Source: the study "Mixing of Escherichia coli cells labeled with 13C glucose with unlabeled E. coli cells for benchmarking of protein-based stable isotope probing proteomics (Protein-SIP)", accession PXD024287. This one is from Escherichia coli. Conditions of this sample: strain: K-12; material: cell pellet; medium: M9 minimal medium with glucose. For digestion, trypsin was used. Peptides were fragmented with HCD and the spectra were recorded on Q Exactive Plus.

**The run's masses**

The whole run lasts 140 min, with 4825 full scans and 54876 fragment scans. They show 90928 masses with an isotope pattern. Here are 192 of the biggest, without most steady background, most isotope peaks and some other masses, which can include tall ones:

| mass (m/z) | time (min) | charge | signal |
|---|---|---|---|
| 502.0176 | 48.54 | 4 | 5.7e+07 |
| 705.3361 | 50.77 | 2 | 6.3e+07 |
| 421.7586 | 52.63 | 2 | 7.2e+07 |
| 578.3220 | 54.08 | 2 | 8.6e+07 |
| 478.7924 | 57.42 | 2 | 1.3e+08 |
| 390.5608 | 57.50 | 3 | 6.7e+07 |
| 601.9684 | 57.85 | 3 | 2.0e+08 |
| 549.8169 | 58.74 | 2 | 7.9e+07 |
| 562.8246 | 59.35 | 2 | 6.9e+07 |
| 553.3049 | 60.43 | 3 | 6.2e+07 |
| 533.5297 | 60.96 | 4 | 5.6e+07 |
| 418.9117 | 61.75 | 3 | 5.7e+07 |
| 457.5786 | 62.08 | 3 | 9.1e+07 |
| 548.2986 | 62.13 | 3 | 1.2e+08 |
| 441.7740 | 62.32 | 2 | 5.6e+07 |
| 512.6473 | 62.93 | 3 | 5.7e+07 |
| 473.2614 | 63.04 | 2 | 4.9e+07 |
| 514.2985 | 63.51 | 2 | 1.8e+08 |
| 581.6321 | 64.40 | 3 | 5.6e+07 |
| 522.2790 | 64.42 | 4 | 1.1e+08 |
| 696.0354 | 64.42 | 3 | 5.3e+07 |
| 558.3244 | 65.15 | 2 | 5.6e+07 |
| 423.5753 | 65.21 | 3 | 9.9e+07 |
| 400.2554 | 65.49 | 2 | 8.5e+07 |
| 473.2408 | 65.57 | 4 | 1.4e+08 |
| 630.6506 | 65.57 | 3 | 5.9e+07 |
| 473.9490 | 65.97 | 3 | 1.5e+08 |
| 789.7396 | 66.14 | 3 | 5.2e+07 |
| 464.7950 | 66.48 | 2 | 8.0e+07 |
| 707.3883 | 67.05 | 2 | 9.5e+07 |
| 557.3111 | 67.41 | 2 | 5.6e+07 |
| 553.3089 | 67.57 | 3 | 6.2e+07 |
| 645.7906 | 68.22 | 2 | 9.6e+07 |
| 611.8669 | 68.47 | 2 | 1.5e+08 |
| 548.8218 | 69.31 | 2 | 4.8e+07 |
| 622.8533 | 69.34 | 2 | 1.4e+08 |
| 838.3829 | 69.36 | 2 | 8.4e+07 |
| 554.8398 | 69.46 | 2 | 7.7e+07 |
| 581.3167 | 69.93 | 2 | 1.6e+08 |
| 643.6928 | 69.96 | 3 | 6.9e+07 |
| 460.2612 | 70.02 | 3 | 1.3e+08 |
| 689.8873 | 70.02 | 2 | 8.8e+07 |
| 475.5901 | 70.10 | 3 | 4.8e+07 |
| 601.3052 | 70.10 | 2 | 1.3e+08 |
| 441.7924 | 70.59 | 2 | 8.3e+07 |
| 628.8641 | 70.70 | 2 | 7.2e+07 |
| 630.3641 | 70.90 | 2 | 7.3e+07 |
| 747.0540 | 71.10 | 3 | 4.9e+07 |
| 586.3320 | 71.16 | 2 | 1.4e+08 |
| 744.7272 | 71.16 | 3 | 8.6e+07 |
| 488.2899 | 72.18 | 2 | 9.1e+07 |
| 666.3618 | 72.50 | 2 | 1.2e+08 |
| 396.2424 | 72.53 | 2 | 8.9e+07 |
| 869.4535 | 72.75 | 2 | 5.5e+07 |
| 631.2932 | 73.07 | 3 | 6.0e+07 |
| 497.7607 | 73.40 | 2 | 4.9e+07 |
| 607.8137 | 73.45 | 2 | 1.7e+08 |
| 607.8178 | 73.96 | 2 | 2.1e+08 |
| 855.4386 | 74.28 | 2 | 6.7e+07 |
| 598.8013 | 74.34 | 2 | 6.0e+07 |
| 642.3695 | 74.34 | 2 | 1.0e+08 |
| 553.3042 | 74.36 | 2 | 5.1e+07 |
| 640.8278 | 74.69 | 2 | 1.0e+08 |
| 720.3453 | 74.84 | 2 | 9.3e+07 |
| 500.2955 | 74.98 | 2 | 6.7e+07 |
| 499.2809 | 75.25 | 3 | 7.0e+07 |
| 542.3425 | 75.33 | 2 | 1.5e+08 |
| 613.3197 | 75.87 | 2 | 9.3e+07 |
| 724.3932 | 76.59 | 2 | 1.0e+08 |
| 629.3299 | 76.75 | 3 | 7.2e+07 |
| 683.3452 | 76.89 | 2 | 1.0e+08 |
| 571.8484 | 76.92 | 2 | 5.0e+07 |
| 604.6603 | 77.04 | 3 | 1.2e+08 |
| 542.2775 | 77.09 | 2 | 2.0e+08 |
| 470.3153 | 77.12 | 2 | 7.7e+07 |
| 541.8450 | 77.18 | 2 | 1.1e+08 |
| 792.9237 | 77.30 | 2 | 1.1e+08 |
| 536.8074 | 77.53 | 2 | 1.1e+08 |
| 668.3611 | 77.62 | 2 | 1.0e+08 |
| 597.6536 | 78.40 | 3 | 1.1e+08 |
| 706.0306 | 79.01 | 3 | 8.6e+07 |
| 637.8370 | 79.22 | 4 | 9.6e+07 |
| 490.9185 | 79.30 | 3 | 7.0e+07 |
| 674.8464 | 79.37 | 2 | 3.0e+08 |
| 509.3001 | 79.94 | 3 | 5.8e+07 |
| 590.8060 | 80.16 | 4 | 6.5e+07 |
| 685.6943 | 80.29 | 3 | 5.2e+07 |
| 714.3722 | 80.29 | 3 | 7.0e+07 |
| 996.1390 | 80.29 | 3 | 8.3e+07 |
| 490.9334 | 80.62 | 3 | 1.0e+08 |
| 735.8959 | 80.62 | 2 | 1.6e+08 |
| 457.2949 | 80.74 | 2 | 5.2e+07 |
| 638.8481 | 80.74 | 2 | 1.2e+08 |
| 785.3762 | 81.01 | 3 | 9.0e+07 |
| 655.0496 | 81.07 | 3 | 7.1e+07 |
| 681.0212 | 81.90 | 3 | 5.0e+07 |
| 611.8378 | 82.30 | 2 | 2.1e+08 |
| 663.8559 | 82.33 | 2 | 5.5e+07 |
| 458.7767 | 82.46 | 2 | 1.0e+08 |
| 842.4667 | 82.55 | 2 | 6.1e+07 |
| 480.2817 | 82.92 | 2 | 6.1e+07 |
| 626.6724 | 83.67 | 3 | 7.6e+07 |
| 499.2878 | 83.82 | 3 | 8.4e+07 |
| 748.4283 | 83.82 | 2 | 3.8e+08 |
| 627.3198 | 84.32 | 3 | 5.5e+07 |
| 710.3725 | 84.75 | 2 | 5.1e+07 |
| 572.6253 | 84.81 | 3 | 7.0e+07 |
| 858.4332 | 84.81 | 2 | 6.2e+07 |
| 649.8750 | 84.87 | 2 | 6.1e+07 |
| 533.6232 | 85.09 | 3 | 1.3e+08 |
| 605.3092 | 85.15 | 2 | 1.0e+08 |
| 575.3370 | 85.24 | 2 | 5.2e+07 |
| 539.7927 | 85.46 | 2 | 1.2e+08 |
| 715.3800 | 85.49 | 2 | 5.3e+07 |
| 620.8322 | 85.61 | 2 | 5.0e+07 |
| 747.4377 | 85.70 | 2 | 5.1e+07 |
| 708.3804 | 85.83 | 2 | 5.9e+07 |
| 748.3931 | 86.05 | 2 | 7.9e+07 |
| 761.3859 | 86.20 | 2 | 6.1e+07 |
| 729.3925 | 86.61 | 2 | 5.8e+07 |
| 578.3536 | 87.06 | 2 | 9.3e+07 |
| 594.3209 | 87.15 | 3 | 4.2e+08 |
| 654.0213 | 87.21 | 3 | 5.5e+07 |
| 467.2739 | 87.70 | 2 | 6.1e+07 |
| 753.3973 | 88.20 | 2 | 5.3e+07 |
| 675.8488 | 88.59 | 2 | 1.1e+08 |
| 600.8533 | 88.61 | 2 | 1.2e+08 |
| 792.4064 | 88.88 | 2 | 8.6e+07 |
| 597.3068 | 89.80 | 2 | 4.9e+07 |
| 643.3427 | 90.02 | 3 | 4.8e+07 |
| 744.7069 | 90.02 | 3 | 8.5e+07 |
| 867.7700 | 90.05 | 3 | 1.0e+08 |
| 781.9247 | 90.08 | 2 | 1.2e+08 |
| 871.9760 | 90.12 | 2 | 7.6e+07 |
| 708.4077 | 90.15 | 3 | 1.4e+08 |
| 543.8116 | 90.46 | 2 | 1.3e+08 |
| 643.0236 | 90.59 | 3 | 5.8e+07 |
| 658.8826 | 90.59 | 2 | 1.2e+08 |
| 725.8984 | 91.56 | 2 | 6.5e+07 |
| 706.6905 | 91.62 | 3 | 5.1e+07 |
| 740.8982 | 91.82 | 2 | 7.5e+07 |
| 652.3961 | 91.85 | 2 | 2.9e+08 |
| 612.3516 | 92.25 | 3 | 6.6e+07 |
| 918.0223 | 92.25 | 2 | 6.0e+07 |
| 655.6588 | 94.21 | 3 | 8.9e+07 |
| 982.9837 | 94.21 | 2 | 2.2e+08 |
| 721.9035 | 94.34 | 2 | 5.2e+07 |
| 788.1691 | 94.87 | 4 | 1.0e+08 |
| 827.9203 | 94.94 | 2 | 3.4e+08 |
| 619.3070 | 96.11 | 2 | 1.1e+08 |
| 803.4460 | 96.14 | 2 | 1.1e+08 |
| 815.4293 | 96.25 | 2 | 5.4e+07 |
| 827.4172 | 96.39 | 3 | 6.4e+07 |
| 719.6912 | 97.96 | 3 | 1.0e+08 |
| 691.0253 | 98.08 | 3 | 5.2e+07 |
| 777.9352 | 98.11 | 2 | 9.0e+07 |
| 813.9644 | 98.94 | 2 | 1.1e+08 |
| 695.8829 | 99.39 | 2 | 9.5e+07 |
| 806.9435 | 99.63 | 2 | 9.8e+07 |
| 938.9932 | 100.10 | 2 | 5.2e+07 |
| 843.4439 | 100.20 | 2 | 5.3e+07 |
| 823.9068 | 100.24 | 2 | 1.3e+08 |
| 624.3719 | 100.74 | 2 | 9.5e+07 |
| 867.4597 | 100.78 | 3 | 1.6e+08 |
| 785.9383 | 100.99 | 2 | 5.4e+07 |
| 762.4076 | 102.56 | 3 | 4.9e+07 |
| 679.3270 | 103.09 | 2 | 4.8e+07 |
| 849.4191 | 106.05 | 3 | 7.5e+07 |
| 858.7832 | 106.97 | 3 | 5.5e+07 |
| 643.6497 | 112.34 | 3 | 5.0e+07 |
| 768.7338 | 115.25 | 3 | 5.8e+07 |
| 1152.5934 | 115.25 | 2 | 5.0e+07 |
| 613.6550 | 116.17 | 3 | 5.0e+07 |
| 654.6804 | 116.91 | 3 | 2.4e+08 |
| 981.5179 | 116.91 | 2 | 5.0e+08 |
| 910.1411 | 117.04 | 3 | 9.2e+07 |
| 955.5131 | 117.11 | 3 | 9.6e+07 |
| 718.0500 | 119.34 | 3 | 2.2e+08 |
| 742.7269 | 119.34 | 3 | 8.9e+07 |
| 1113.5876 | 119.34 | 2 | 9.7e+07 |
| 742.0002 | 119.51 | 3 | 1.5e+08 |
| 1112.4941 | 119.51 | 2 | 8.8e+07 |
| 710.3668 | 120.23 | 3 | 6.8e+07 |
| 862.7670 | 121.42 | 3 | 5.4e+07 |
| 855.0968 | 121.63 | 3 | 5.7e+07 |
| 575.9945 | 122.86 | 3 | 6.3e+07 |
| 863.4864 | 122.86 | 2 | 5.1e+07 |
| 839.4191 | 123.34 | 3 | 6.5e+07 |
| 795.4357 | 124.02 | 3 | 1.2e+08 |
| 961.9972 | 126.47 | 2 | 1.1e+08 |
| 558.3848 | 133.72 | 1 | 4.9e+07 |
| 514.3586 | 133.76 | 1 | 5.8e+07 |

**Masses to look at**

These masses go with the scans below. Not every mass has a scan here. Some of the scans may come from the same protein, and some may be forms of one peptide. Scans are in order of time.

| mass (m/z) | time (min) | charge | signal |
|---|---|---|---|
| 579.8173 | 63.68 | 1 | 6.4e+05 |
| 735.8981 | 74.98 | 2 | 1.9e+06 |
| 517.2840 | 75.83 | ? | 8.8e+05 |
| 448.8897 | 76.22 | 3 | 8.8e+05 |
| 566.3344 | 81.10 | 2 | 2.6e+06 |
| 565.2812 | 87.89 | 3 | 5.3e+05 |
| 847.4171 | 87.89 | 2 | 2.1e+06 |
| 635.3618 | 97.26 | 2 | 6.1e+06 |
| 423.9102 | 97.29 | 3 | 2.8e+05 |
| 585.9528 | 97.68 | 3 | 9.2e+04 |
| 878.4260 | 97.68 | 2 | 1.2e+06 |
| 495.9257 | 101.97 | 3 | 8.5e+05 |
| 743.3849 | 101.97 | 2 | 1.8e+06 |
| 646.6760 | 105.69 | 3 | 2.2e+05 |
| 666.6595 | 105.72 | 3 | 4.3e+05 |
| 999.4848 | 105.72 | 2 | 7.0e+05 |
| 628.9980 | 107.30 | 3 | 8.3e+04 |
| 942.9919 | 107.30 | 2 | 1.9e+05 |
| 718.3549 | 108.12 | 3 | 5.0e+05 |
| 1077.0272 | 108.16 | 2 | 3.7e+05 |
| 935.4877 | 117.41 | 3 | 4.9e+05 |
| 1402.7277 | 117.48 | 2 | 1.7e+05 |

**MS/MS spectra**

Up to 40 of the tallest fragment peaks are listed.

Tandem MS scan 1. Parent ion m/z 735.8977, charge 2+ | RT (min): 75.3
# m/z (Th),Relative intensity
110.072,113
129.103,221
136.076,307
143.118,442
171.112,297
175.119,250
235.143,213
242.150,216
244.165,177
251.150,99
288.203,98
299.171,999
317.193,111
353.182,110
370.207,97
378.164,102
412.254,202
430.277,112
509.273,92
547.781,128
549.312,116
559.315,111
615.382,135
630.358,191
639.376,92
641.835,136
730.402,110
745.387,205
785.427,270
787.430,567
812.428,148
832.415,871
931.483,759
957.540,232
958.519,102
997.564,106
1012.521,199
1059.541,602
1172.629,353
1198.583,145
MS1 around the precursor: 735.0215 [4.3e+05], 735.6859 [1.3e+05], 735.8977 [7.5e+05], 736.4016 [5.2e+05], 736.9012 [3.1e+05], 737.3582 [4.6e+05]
Peptide matches:
1) GIQLQVSDAELAAR (firm)
Peak annotations: 175.12: y1 | 317.19: y3 | 430.28: y4 | 559.32: y5 | 630.36: y6 | 745.39: y7 | 832.42: y8 | 931.48: y9 | 1059.54: y10 | 1172.63: y11 | 171.11: b2 | 299.17: b3 | 412.25: b4 | 639.38: b6 | 641.84: y12-H2O²⁺ | 143.12: a2 | 242.15: int(IQ) | 370.21: int(QLQ)

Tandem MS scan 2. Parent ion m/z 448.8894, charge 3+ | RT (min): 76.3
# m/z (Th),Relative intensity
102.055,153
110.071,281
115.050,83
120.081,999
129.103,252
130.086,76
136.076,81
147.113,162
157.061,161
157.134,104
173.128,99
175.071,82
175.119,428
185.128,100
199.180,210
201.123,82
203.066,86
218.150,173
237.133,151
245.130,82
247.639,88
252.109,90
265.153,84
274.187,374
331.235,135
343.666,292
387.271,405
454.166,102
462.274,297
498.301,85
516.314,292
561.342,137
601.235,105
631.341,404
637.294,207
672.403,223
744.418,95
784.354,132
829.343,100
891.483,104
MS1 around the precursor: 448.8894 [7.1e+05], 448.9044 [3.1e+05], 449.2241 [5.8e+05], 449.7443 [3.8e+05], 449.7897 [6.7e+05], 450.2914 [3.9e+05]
Peptide matches:
1) SDNHFLDELVR (firm)
Peak annotations: 175.12: y1 | 274.19: y2 | 387.27: y3 | 516.31: y4 | 631.34: y5 | 744.42: y6 | 891.48: y7 | 203.07: b2 | 454.17: b4 | 601.24: b5 | 829.34: b7 | 498.30: y4-H2O | 175.07: a2 | 252.11: int(NH) | 102.06: imm. E | 110.07: imm. H | 120.08: imm. F
Probably mixed in: VHGDIDFVMLAK, charge 3, m/z 448.90; its peaks: 147.11: y1 | 218.15: y2 | 237.13: b2 | 331.24: y3 | 462.27: y4 | 561.34: y5 | 637.29: b6

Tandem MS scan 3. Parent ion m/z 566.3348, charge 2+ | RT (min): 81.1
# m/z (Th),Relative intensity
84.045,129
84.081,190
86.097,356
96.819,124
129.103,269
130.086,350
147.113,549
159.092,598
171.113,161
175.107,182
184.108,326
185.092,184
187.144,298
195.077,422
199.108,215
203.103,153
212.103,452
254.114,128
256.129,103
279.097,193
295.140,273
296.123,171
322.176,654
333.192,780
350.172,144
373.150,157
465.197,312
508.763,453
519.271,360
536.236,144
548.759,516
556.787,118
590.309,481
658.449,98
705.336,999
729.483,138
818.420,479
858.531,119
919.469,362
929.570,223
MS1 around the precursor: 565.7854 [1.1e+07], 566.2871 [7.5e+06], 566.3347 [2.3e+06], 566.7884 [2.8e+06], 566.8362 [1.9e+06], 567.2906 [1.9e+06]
Peptide matches:
1) TTAEAVLSLVK (firm)
Peak annotations: 147.11: y1 | 658.45: y6 | 729.48: y7 | 858.53: y8 | 929.57: y9 | 203.10: b2 | 129.10: y1-H2O | 130.09: y1-NH3 | 185.09: b2-H2O | 256.13: b3-H2O | 175.11: a2 | 84.05: imm. E-H2O | 84.08: imm. K-NH3 | 86.10: imm. L/I
Probably mixed in: NPTIDAWWK, charge 2, m/z 565.79; its peaks: 212.10: b2 | 333.19: y2 | 519.27: y3 | 590.31: y4 | 705.34: y5 | 818.42: y6 | 919.47: y7

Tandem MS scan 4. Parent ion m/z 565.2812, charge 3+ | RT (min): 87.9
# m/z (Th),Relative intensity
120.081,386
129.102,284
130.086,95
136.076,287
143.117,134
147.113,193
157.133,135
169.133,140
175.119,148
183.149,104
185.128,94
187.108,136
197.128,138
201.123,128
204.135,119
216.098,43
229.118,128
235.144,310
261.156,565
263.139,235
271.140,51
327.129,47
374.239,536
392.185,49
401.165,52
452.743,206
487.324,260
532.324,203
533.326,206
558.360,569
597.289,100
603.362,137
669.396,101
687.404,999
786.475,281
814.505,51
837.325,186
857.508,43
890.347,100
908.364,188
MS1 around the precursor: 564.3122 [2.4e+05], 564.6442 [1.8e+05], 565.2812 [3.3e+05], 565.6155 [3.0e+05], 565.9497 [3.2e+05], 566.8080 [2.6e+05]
Peptide matches:
1) VYESQDDAVEAILGGK (firm)
Peak annotations: 147.11: y1 | 204.14: y2 | 261.16: y3 | 374.24: y4 | 487.32: y5 | 558.36: y6 | 687.40: y7 | 786.48: y8 | 857.51: y9 | 263.14: b2 | 392.19: b3 | 837.33: b7 | 908.36: b8 | 129.10: y1-H2O | 130.09: y1-NH3 | 187.11: y2-NH3 | 669.40: y7-H2O | 890.35: b8-H2O | 235.14: a2 | 157.13: int(AI-CO) | 185.13: int(AI) | 201.12: int(VE-CO) | 216.10: int(SQ) | 229.12: int(VE) | 401.17: int(DDAV) | 136.08: imm. Y

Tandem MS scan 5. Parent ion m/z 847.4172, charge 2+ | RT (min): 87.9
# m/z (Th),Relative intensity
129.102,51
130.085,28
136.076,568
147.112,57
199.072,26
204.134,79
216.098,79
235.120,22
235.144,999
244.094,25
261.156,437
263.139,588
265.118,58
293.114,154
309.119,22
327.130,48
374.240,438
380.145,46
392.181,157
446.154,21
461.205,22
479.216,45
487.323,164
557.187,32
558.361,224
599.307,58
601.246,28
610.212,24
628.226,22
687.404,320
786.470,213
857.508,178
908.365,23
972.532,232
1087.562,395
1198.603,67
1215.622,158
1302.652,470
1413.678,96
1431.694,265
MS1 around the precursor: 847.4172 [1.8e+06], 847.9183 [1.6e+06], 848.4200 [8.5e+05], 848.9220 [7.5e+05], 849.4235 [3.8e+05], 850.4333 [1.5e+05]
The same neutral mass as scan 4, at another charge and at about the same time. Shared peaks include scan 4's y2, y3, y4, y5, y6, y7, y8 and y9.
Peptide matches:
1) VYESQDDAVEAILGGK (firm)
Peak annotations: 147.11: y1 | 204.13: y2 | 261.16: y3 | 374.24: y4 | 487.32: y5 | 558.36: y6 | 687.40: y7 | 786.47: y8 | 857.51: y9 | 972.53: y10 | 1087.56: y11 | 1215.62: y12 | 1302.65: y13 | 1431.69: y14 | 263.14: b2 | 392.18: b3 | 479.22: b4 | 908.37: b8 | 129.10: y1-H2O | 130.09: y1-NH3 | 1198.60: y12-NH3 | 599.31: y12-H2O²⁺ | 1413.68: y14-H2O | 461.21: b4-H2O | 235.14: a2 | 216.10: int(SQ) | 244.09: int(QD) | 265.12: int(YE-CO) | 293.11: int(YE) | 380.15: int(YES) | 446.15: int(SQDD) | 136.08: imm. Y

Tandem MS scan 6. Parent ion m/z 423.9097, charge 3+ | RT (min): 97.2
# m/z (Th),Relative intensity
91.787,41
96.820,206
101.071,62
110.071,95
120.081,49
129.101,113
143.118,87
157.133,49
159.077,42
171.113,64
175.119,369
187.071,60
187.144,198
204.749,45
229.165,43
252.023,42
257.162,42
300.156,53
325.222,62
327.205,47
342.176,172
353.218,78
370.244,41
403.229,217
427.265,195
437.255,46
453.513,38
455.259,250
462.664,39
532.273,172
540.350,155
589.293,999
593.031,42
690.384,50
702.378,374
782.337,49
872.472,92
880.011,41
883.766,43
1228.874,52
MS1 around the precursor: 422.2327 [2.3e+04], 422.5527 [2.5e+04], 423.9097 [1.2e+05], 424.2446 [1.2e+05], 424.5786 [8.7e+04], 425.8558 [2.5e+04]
Peptide matches:
1) AGGVIGILGELDR (firm)
Peak annotations: 175.12: y1 | 403.23: y3 | 532.27: y4 | 589.29: y5 | 702.38: y6 | 455.26: b6 | 437.26: b6-H2O | 101.07: a2 | 427.27: a6 | 143.12: int(IG-CO) | 159.08: int(GE-CO) | 171.11: int(IG) | 187.07: int(GE) | 300.16: int(LGE) | 327.21: int(GGVI)

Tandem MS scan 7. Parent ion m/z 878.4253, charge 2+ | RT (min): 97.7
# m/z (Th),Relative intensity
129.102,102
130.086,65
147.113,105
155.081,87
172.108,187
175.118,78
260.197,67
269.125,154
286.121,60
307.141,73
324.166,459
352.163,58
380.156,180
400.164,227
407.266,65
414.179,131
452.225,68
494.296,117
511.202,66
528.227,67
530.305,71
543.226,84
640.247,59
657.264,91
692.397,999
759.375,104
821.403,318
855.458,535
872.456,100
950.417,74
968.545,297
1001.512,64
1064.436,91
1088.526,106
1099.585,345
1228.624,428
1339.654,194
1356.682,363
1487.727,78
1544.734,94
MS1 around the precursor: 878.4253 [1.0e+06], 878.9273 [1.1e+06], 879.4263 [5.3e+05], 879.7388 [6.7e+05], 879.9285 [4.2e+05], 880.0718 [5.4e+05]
Peptide matches:
1) GGPGMQEMLYPTSFLK (firm)
Peak annotations: 147.11: y1 | 260.20: y2 | 407.27: y3 | 494.30: y4 | 692.40: y6 | 855.46: y7 | 968.55: y8 | 1099.59: y9 | 1228.62: y10 | 1356.68: y11 | 1487.73: y12 | 1544.73: y13 | 821.40: y14²⁺ | 269.13: b4 | 400.16: b5 | 528.23: b6 | 657.26: b7 | 129.10: y1-H2O | 130.09: y1-NH3 | 1339.65: y11-NH3 | 511.20: b6-NH3 | 155.08: int(GP) | 286.12: int(PGM) | 414.18: int(PGMQ) | 543.23: int(PGMQE)

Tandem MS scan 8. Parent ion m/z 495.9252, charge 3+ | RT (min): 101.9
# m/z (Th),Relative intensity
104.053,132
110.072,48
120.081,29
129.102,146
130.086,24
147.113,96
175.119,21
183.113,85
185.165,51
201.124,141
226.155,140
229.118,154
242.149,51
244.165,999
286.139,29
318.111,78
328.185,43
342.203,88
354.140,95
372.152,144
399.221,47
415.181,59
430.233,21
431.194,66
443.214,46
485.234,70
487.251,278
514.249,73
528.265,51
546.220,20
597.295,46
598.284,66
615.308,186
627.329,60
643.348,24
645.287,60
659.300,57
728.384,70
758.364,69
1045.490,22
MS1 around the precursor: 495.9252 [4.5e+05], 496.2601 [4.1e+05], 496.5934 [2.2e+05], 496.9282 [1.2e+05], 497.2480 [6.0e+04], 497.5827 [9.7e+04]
Peptide matches:
1) LDLVDAMIQGADPK (firm)
Peak annotations: 147.11: y1 | 244.17: y2 | 430.23: y4 | 487.25: y5 | 615.31: y6 | 728.38: y7 | 1045.49: y10 | 229.12: b2 | 342.20: b3 | 627.33: b6 | 758.36: b7 | 129.10: y1-H2O | 130.09: y1-NH3 | 226.16: y2-H2O | 597.30: y6-H2O | 598.28: y6-NH3 | 514.25: y10-H2O²⁺ | 201.12: a2 | 242.15: int(IQ) | 286.14: int(VDA) | 318.11: int(DAM) | 328.19: int(DLV) | 372.15: int(QGAD) | 399.22: int(LVDA) | 431.19: int(DAMI) | 443.21: int(DLVD) | 104.05: imm. M

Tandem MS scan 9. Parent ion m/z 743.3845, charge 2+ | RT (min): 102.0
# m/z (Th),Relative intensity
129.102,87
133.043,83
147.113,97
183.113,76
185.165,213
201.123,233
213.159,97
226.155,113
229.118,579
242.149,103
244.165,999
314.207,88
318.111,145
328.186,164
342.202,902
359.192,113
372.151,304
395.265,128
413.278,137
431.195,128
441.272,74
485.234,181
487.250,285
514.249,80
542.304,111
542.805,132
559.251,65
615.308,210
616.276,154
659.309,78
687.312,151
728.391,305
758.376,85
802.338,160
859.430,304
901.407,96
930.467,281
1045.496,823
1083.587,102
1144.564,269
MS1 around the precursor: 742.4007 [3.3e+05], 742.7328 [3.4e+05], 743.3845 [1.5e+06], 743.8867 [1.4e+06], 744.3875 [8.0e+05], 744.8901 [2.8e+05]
Same neutral mass as scan 8, at another charge and at about the same time. The peaks in common include that scan's b3, b7, y1, y2, y5, y6, y7 and y10.
Peptide matches:
1) LDLVDAMIQGADPK (firm)
Peak annotations: 147.11: y1 | 244.17: y2 | 359.19: y3 | 487.25: y5 | 615.31: y6 | 728.39: y7 | 859.43: y8 | 930.47: y9 | 1045.50: y10 | 1144.56: y11 | 229.12: b2 | 342.20: b3 | 441.27: b4 | 758.38: b7 | 129.10: y1-H2O | 226.16: y2-H2O | 514.25: y10-H2O²⁺ | 201.12: a2 | 314.21: a3 | 413.28: a4 | 185.17: int(LV-CO) | 213.16: int(LV) | 242.15: int(IQ) | 318.11: int(DAM) | 328.19: int(DLV) | 372.15: int(QGAD) | 431.20: int(DAMI)

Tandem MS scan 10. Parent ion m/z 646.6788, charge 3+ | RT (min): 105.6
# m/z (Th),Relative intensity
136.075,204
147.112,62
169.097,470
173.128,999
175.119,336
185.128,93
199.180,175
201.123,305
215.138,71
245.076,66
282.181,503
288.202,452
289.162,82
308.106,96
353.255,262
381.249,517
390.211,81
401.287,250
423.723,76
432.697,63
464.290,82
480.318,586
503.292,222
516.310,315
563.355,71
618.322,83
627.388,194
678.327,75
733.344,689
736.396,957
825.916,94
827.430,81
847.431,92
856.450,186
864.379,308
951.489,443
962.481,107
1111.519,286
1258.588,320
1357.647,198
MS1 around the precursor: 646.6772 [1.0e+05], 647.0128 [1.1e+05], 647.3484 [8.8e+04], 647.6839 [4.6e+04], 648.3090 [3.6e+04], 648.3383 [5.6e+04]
Peptide matches:
1) TVPALVVFC(+57.02)SQGYDIIR (firm)
Peak annotations: 175.12: y1 | 288.20: y2 | 401.29: y3 | 516.31: y4 | 736.40: y6 | 951.49: y8 | 1111.52: y9 | 1258.59: y10 | 1357.65: y11 | 201.12: b2 | 847.43: y7-NH3 | 423.72: y7-H2O²⁺ | 464.29: b5-H2O | 563.36: b6-H2O | 173.13: a2 | 169.10: int(PA) | 185.13: int(AL) | 282.18: int(PAL) | 308.11: int(FC(+57.02)) | 381.25: int(VPAL) | 480.32: int(PALVV) | 627.39: int(PALVVF) | 136.08: imm. Y

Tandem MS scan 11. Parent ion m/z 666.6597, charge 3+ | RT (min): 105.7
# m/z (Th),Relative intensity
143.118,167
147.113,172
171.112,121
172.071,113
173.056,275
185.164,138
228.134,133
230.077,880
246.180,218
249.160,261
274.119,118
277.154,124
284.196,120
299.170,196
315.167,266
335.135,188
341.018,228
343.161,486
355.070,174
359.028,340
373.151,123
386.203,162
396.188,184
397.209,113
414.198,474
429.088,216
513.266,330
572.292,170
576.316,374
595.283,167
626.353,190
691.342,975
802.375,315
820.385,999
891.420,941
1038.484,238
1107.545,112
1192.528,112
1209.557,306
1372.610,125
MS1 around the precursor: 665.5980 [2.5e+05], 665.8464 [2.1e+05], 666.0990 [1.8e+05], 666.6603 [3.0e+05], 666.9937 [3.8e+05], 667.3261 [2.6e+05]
Peptide matches:
1) DGGLAVLYGNFAEN(+0.98)GC(+57.02)IVK (firm)
Peak annotations: 147.11: y1 | 246.18: y2 | 576.32: y5 | 691.34: y6 | 820.39: y7 | 891.42: y8 | 1038.48: y9 | 1209.56: y11 | 1372.61: y12 | 173.06: b2 | 230.08: b3 | 343.16: b4 | 414.20: b5 | 513.27: b6 | 626.35: b7 | 1107.55: b11 | 802.38: y7-H2O | 1192.53: y11-NH3 | 396.19: b5-H2O | 315.17: a4 | 386.20: a5 | 143.12: int(GL-CO) | 171.11: int(GL) | 172.07: int(GN) | 228.13: int(GGL) | 249.16: int(LY-CO) | 274.12: int(C(+57.02)I) | 277.15: int(LY) | 284.20: int(LAV) | 299.17: int(GGLA) | 335.14: int(YGN)

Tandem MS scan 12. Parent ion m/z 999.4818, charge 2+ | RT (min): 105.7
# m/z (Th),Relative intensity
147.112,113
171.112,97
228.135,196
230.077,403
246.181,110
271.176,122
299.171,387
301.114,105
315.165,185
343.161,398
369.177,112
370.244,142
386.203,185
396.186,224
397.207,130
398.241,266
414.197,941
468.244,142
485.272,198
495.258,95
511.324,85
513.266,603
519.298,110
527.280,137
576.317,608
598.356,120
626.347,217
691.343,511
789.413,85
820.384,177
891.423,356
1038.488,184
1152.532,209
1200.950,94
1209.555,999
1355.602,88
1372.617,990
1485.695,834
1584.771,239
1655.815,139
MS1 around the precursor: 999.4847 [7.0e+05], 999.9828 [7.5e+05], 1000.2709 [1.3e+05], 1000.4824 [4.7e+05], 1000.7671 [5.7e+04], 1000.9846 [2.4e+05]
The same neutral mass as scan 11, at another charge and at about the same time. Recurring here: scan 11's y2, y5, y6, y7, y8, y9, y11 and y12.
Peptide matches:
1) DGGLAVLYGNFAEN(+0.98)GC(+57.02)IVK (firm)
Peak annotations: 147.11: y1 | 246.18: y2 | 519.30: y4 | 576.32: y5 | 691.34: y6 | 820.38: y7 | 891.42: y8 | 1038.49: y9 | 1152.53: y10 | 1209.56: y11 | 1372.62: y12 | 1485.70: y13 | 1584.77: y14 | 1655.82: y15 | 230.08: b3 | 343.16: b4 | 414.20: b5 | 513.27: b6 | 626.35: b7 | 789.41: b8 | 1355.60: y12-NH3 | 396.19: b5-H2O | 495.26: b6-H2O | 315.17: a4 | 386.20: a5 | 485.27: a6 | 598.36: a7 | 171.11: int(GL) | 228.14: int(GGL) | 299.17: int(GGLA)

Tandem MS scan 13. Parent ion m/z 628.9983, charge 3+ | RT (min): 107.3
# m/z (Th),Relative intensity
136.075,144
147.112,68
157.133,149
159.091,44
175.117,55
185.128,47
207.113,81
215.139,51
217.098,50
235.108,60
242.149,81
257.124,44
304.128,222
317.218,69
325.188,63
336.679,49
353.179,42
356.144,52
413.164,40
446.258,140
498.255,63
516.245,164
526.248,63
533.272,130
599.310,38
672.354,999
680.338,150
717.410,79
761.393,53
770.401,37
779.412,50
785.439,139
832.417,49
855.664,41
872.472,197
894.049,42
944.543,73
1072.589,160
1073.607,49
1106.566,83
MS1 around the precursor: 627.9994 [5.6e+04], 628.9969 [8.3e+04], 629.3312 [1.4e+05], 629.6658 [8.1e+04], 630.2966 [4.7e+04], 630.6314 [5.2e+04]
Peptide matches:
1) QGALYFVSFSIPEEGLK (firm)
Peak annotations: 147.11: y1 | 317.22: y3 | 446.26: y4 | 672.35: y6 | 336.68: y6²⁺ | 785.44: y7 | 872.47: y8 | 1106.57: y10 | 257.12: b3 | 533.27: b5 | 680.34: b6 | 779.41: b7 | 353.18: b4-NH3 | 516.25: b5-NH3 | 761.39: b7-H2O | 157.13: int(AL-CO) | 185.13: int(AL) | 207.11: int(SF-CO) | 217.10: int(SF-H2O) | 235.11: int(SF) | 242.15: int(GAL) | 356.14: int(PEE) | 413.16: int(PEEG) | 526.25: int(PEEGL) | 136.08: imm. Y

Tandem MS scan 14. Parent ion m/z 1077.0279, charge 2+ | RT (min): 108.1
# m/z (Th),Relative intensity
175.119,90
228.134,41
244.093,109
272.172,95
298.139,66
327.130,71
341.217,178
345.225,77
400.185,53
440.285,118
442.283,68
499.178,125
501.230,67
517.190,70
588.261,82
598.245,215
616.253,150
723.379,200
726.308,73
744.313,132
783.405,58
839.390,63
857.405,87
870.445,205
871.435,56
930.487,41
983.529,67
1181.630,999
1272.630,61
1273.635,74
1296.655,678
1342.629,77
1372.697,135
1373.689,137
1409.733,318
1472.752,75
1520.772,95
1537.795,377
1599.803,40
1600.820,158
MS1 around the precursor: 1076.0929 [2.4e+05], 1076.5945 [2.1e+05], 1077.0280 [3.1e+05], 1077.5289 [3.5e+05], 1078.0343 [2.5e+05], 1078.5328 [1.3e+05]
Peptide matches:
1) DGATDGVQIDPTLFSQYGIR (firm)
Peak annotations: 175.12: y1 | 345.23: y3 | 723.38: y6 | 870.45: y7 | 983.53: y8 | 1181.63: y10 | 1296.66: y11 | 1409.73: y12 | 1537.80: y13 | 244.09: b3 | 517.19: b6 | 616.25: b7 | 744.31: b8 | 857.41: b9 | 1520.77: y13-NH3 | 327.13: b4-H2O | 499.18: b6-H2O | 598.25: b7-H2O | 726.31: b8-H2O | 839.39: b9-H2O | 588.26: a7 | 228.13: int(VQ) | 341.22: int(VQI)

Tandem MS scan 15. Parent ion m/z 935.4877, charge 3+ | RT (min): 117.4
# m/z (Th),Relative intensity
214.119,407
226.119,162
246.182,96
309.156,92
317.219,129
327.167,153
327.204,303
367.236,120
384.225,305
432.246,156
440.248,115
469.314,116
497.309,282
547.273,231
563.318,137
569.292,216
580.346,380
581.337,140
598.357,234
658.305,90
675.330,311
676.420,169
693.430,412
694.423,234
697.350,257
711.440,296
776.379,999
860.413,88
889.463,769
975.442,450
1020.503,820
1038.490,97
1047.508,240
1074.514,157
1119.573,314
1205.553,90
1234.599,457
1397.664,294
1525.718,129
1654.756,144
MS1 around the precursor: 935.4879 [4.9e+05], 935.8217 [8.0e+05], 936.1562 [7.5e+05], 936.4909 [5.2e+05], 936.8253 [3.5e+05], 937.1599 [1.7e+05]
Peptide matches:
1) NVLGLTLPQTLEQYDVMLTQDDAVK (firm)
Peak annotations: 246.18: y2 | 317.22: y3 | 432.25: y4 | 547.27: y5 | 675.33: y6 | 776.38: y7 | 889.46: y8 | 1020.50: y9 | 1119.57: y10 | 1234.60: y11 | 1397.66: y12 | 1525.72: y13 | 1654.76: y14 | 1047.51: y18²⁺ | 214.12: b2 | 327.20: b3 | 384.23: b4 | 497.31: b5 | 598.36: b6 | 711.44: b7 | 658.31: y6-NH3 | 580.35: b6-H2O | 693.43: b7-H2O | 469.31: a5 | 226.12: int(PQ) | 309.16: int(PQT-H2O) | 327.17: int(PQT) | 440.25: int(TLPQ) | 569.29: int(PQTLE) | 697.35: int(PQTLEQ)

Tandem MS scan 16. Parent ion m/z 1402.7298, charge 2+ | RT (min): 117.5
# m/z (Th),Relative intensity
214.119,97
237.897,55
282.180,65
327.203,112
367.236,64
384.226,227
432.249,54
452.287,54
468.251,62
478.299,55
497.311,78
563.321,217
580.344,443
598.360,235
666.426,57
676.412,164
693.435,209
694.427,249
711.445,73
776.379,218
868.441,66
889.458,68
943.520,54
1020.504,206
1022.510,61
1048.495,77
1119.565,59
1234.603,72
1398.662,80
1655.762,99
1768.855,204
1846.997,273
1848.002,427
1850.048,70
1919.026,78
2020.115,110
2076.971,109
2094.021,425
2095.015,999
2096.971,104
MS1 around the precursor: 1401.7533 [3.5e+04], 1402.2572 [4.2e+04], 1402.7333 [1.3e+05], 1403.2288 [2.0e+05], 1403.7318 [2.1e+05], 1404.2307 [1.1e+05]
The same neutral mass as scan 15, in a different charge state and at about the same time. Shared peaks include that scan's b6, b7, y4, y7, y8, y9, y10 and y11.
Peptide matches:
1) NVLGLTLPQTLEQYDVMLTQDDAVK (firm)
Peak annotations: 432.25: y4 | 776.38: y7 | 889.46: y8 | 1020.50: y9 | 1119.57: y10 | 1234.60: y11 | 2094.02: y18 | 214.12: b2 | 327.20: b3 | 384.23: b4 | 497.31: b5 | 598.36: b6 | 711.45: b7 | 2076.97: y18-NH3 | 580.34: b6-H2O | 693.44: b7-H2O | 694.43: b7-NH3 | 2095.02: y18 iso1

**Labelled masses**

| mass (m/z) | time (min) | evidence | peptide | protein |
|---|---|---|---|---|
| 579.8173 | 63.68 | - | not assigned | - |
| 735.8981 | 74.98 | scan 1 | GIQLQVSDAELAAR | ilvD |
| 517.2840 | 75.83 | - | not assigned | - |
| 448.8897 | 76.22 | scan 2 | SDNHFLDELVR | trbC |
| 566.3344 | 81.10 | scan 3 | TTAEAVLSLVK | trbC |
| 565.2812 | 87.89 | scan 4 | VYESQDDAVEAILGGK | ilvD |
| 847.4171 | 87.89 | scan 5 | VYESQDDAVEAILGGK | ilvD |
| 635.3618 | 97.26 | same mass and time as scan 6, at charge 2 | AGGVIGILGELDR | ilvD |
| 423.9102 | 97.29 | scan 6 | AGGVIGILGELDR | ilvD |
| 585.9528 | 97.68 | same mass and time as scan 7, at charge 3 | GGPGMQEMLYPTSFLK | ilvD |
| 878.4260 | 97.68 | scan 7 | GGPGMQEMLYPTSFLK | ilvD |
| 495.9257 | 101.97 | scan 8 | LDLVDAMIQGADPK | ilvD |
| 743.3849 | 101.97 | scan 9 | LDLVDAMIQGADPK | ilvD |
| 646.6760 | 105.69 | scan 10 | TVPALVVFC(+57.02)SQGYDIIR | trbC |
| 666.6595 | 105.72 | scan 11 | DGGLAVLYGNFAEN(+0.98)GC(+57.02)IVK | ilvD |
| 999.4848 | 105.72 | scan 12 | DGGLAVLYGNFAEN(+0.98)GC(+57.02)IVK | ilvD |
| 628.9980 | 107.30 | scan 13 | QGALYFVSFSIPEEGLK | trbC |
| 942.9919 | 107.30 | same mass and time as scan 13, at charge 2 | QGALYFVSFSIPEEGLK | trbC |
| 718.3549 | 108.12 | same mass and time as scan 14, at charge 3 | DGATDGVQIDPTLFSQYGIR | trbC |
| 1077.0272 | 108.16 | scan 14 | DGATDGVQIDPTLFSQYGIR | trbC |
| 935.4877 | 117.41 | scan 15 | NVLGLTLPQTLEQYDVMLTQDDAVK | ilvD |
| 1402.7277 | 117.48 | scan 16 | NVLGLTLPQTLEQYDVMLTQDDAVK | ilvD |

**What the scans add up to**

- Scans 1, 4, 5, 6, 7, 8, 9, 11, 12, 15 and 16: 7 peptides of Dihydroxy-acid dehydratase (ilvD, Q8XAV1). These scans cover residues 162-175, 329-341, 351-375, 419-437, 454-469, 485-500 and 555-568 of its 616 residues.
- Scans 2, 3, 10, 13 and 14: 5 peptides of Periplasmic protein TrbC (trbC, P18473). These scans cover residues 68-78, 90-106 and 131-178 of its 212 residues.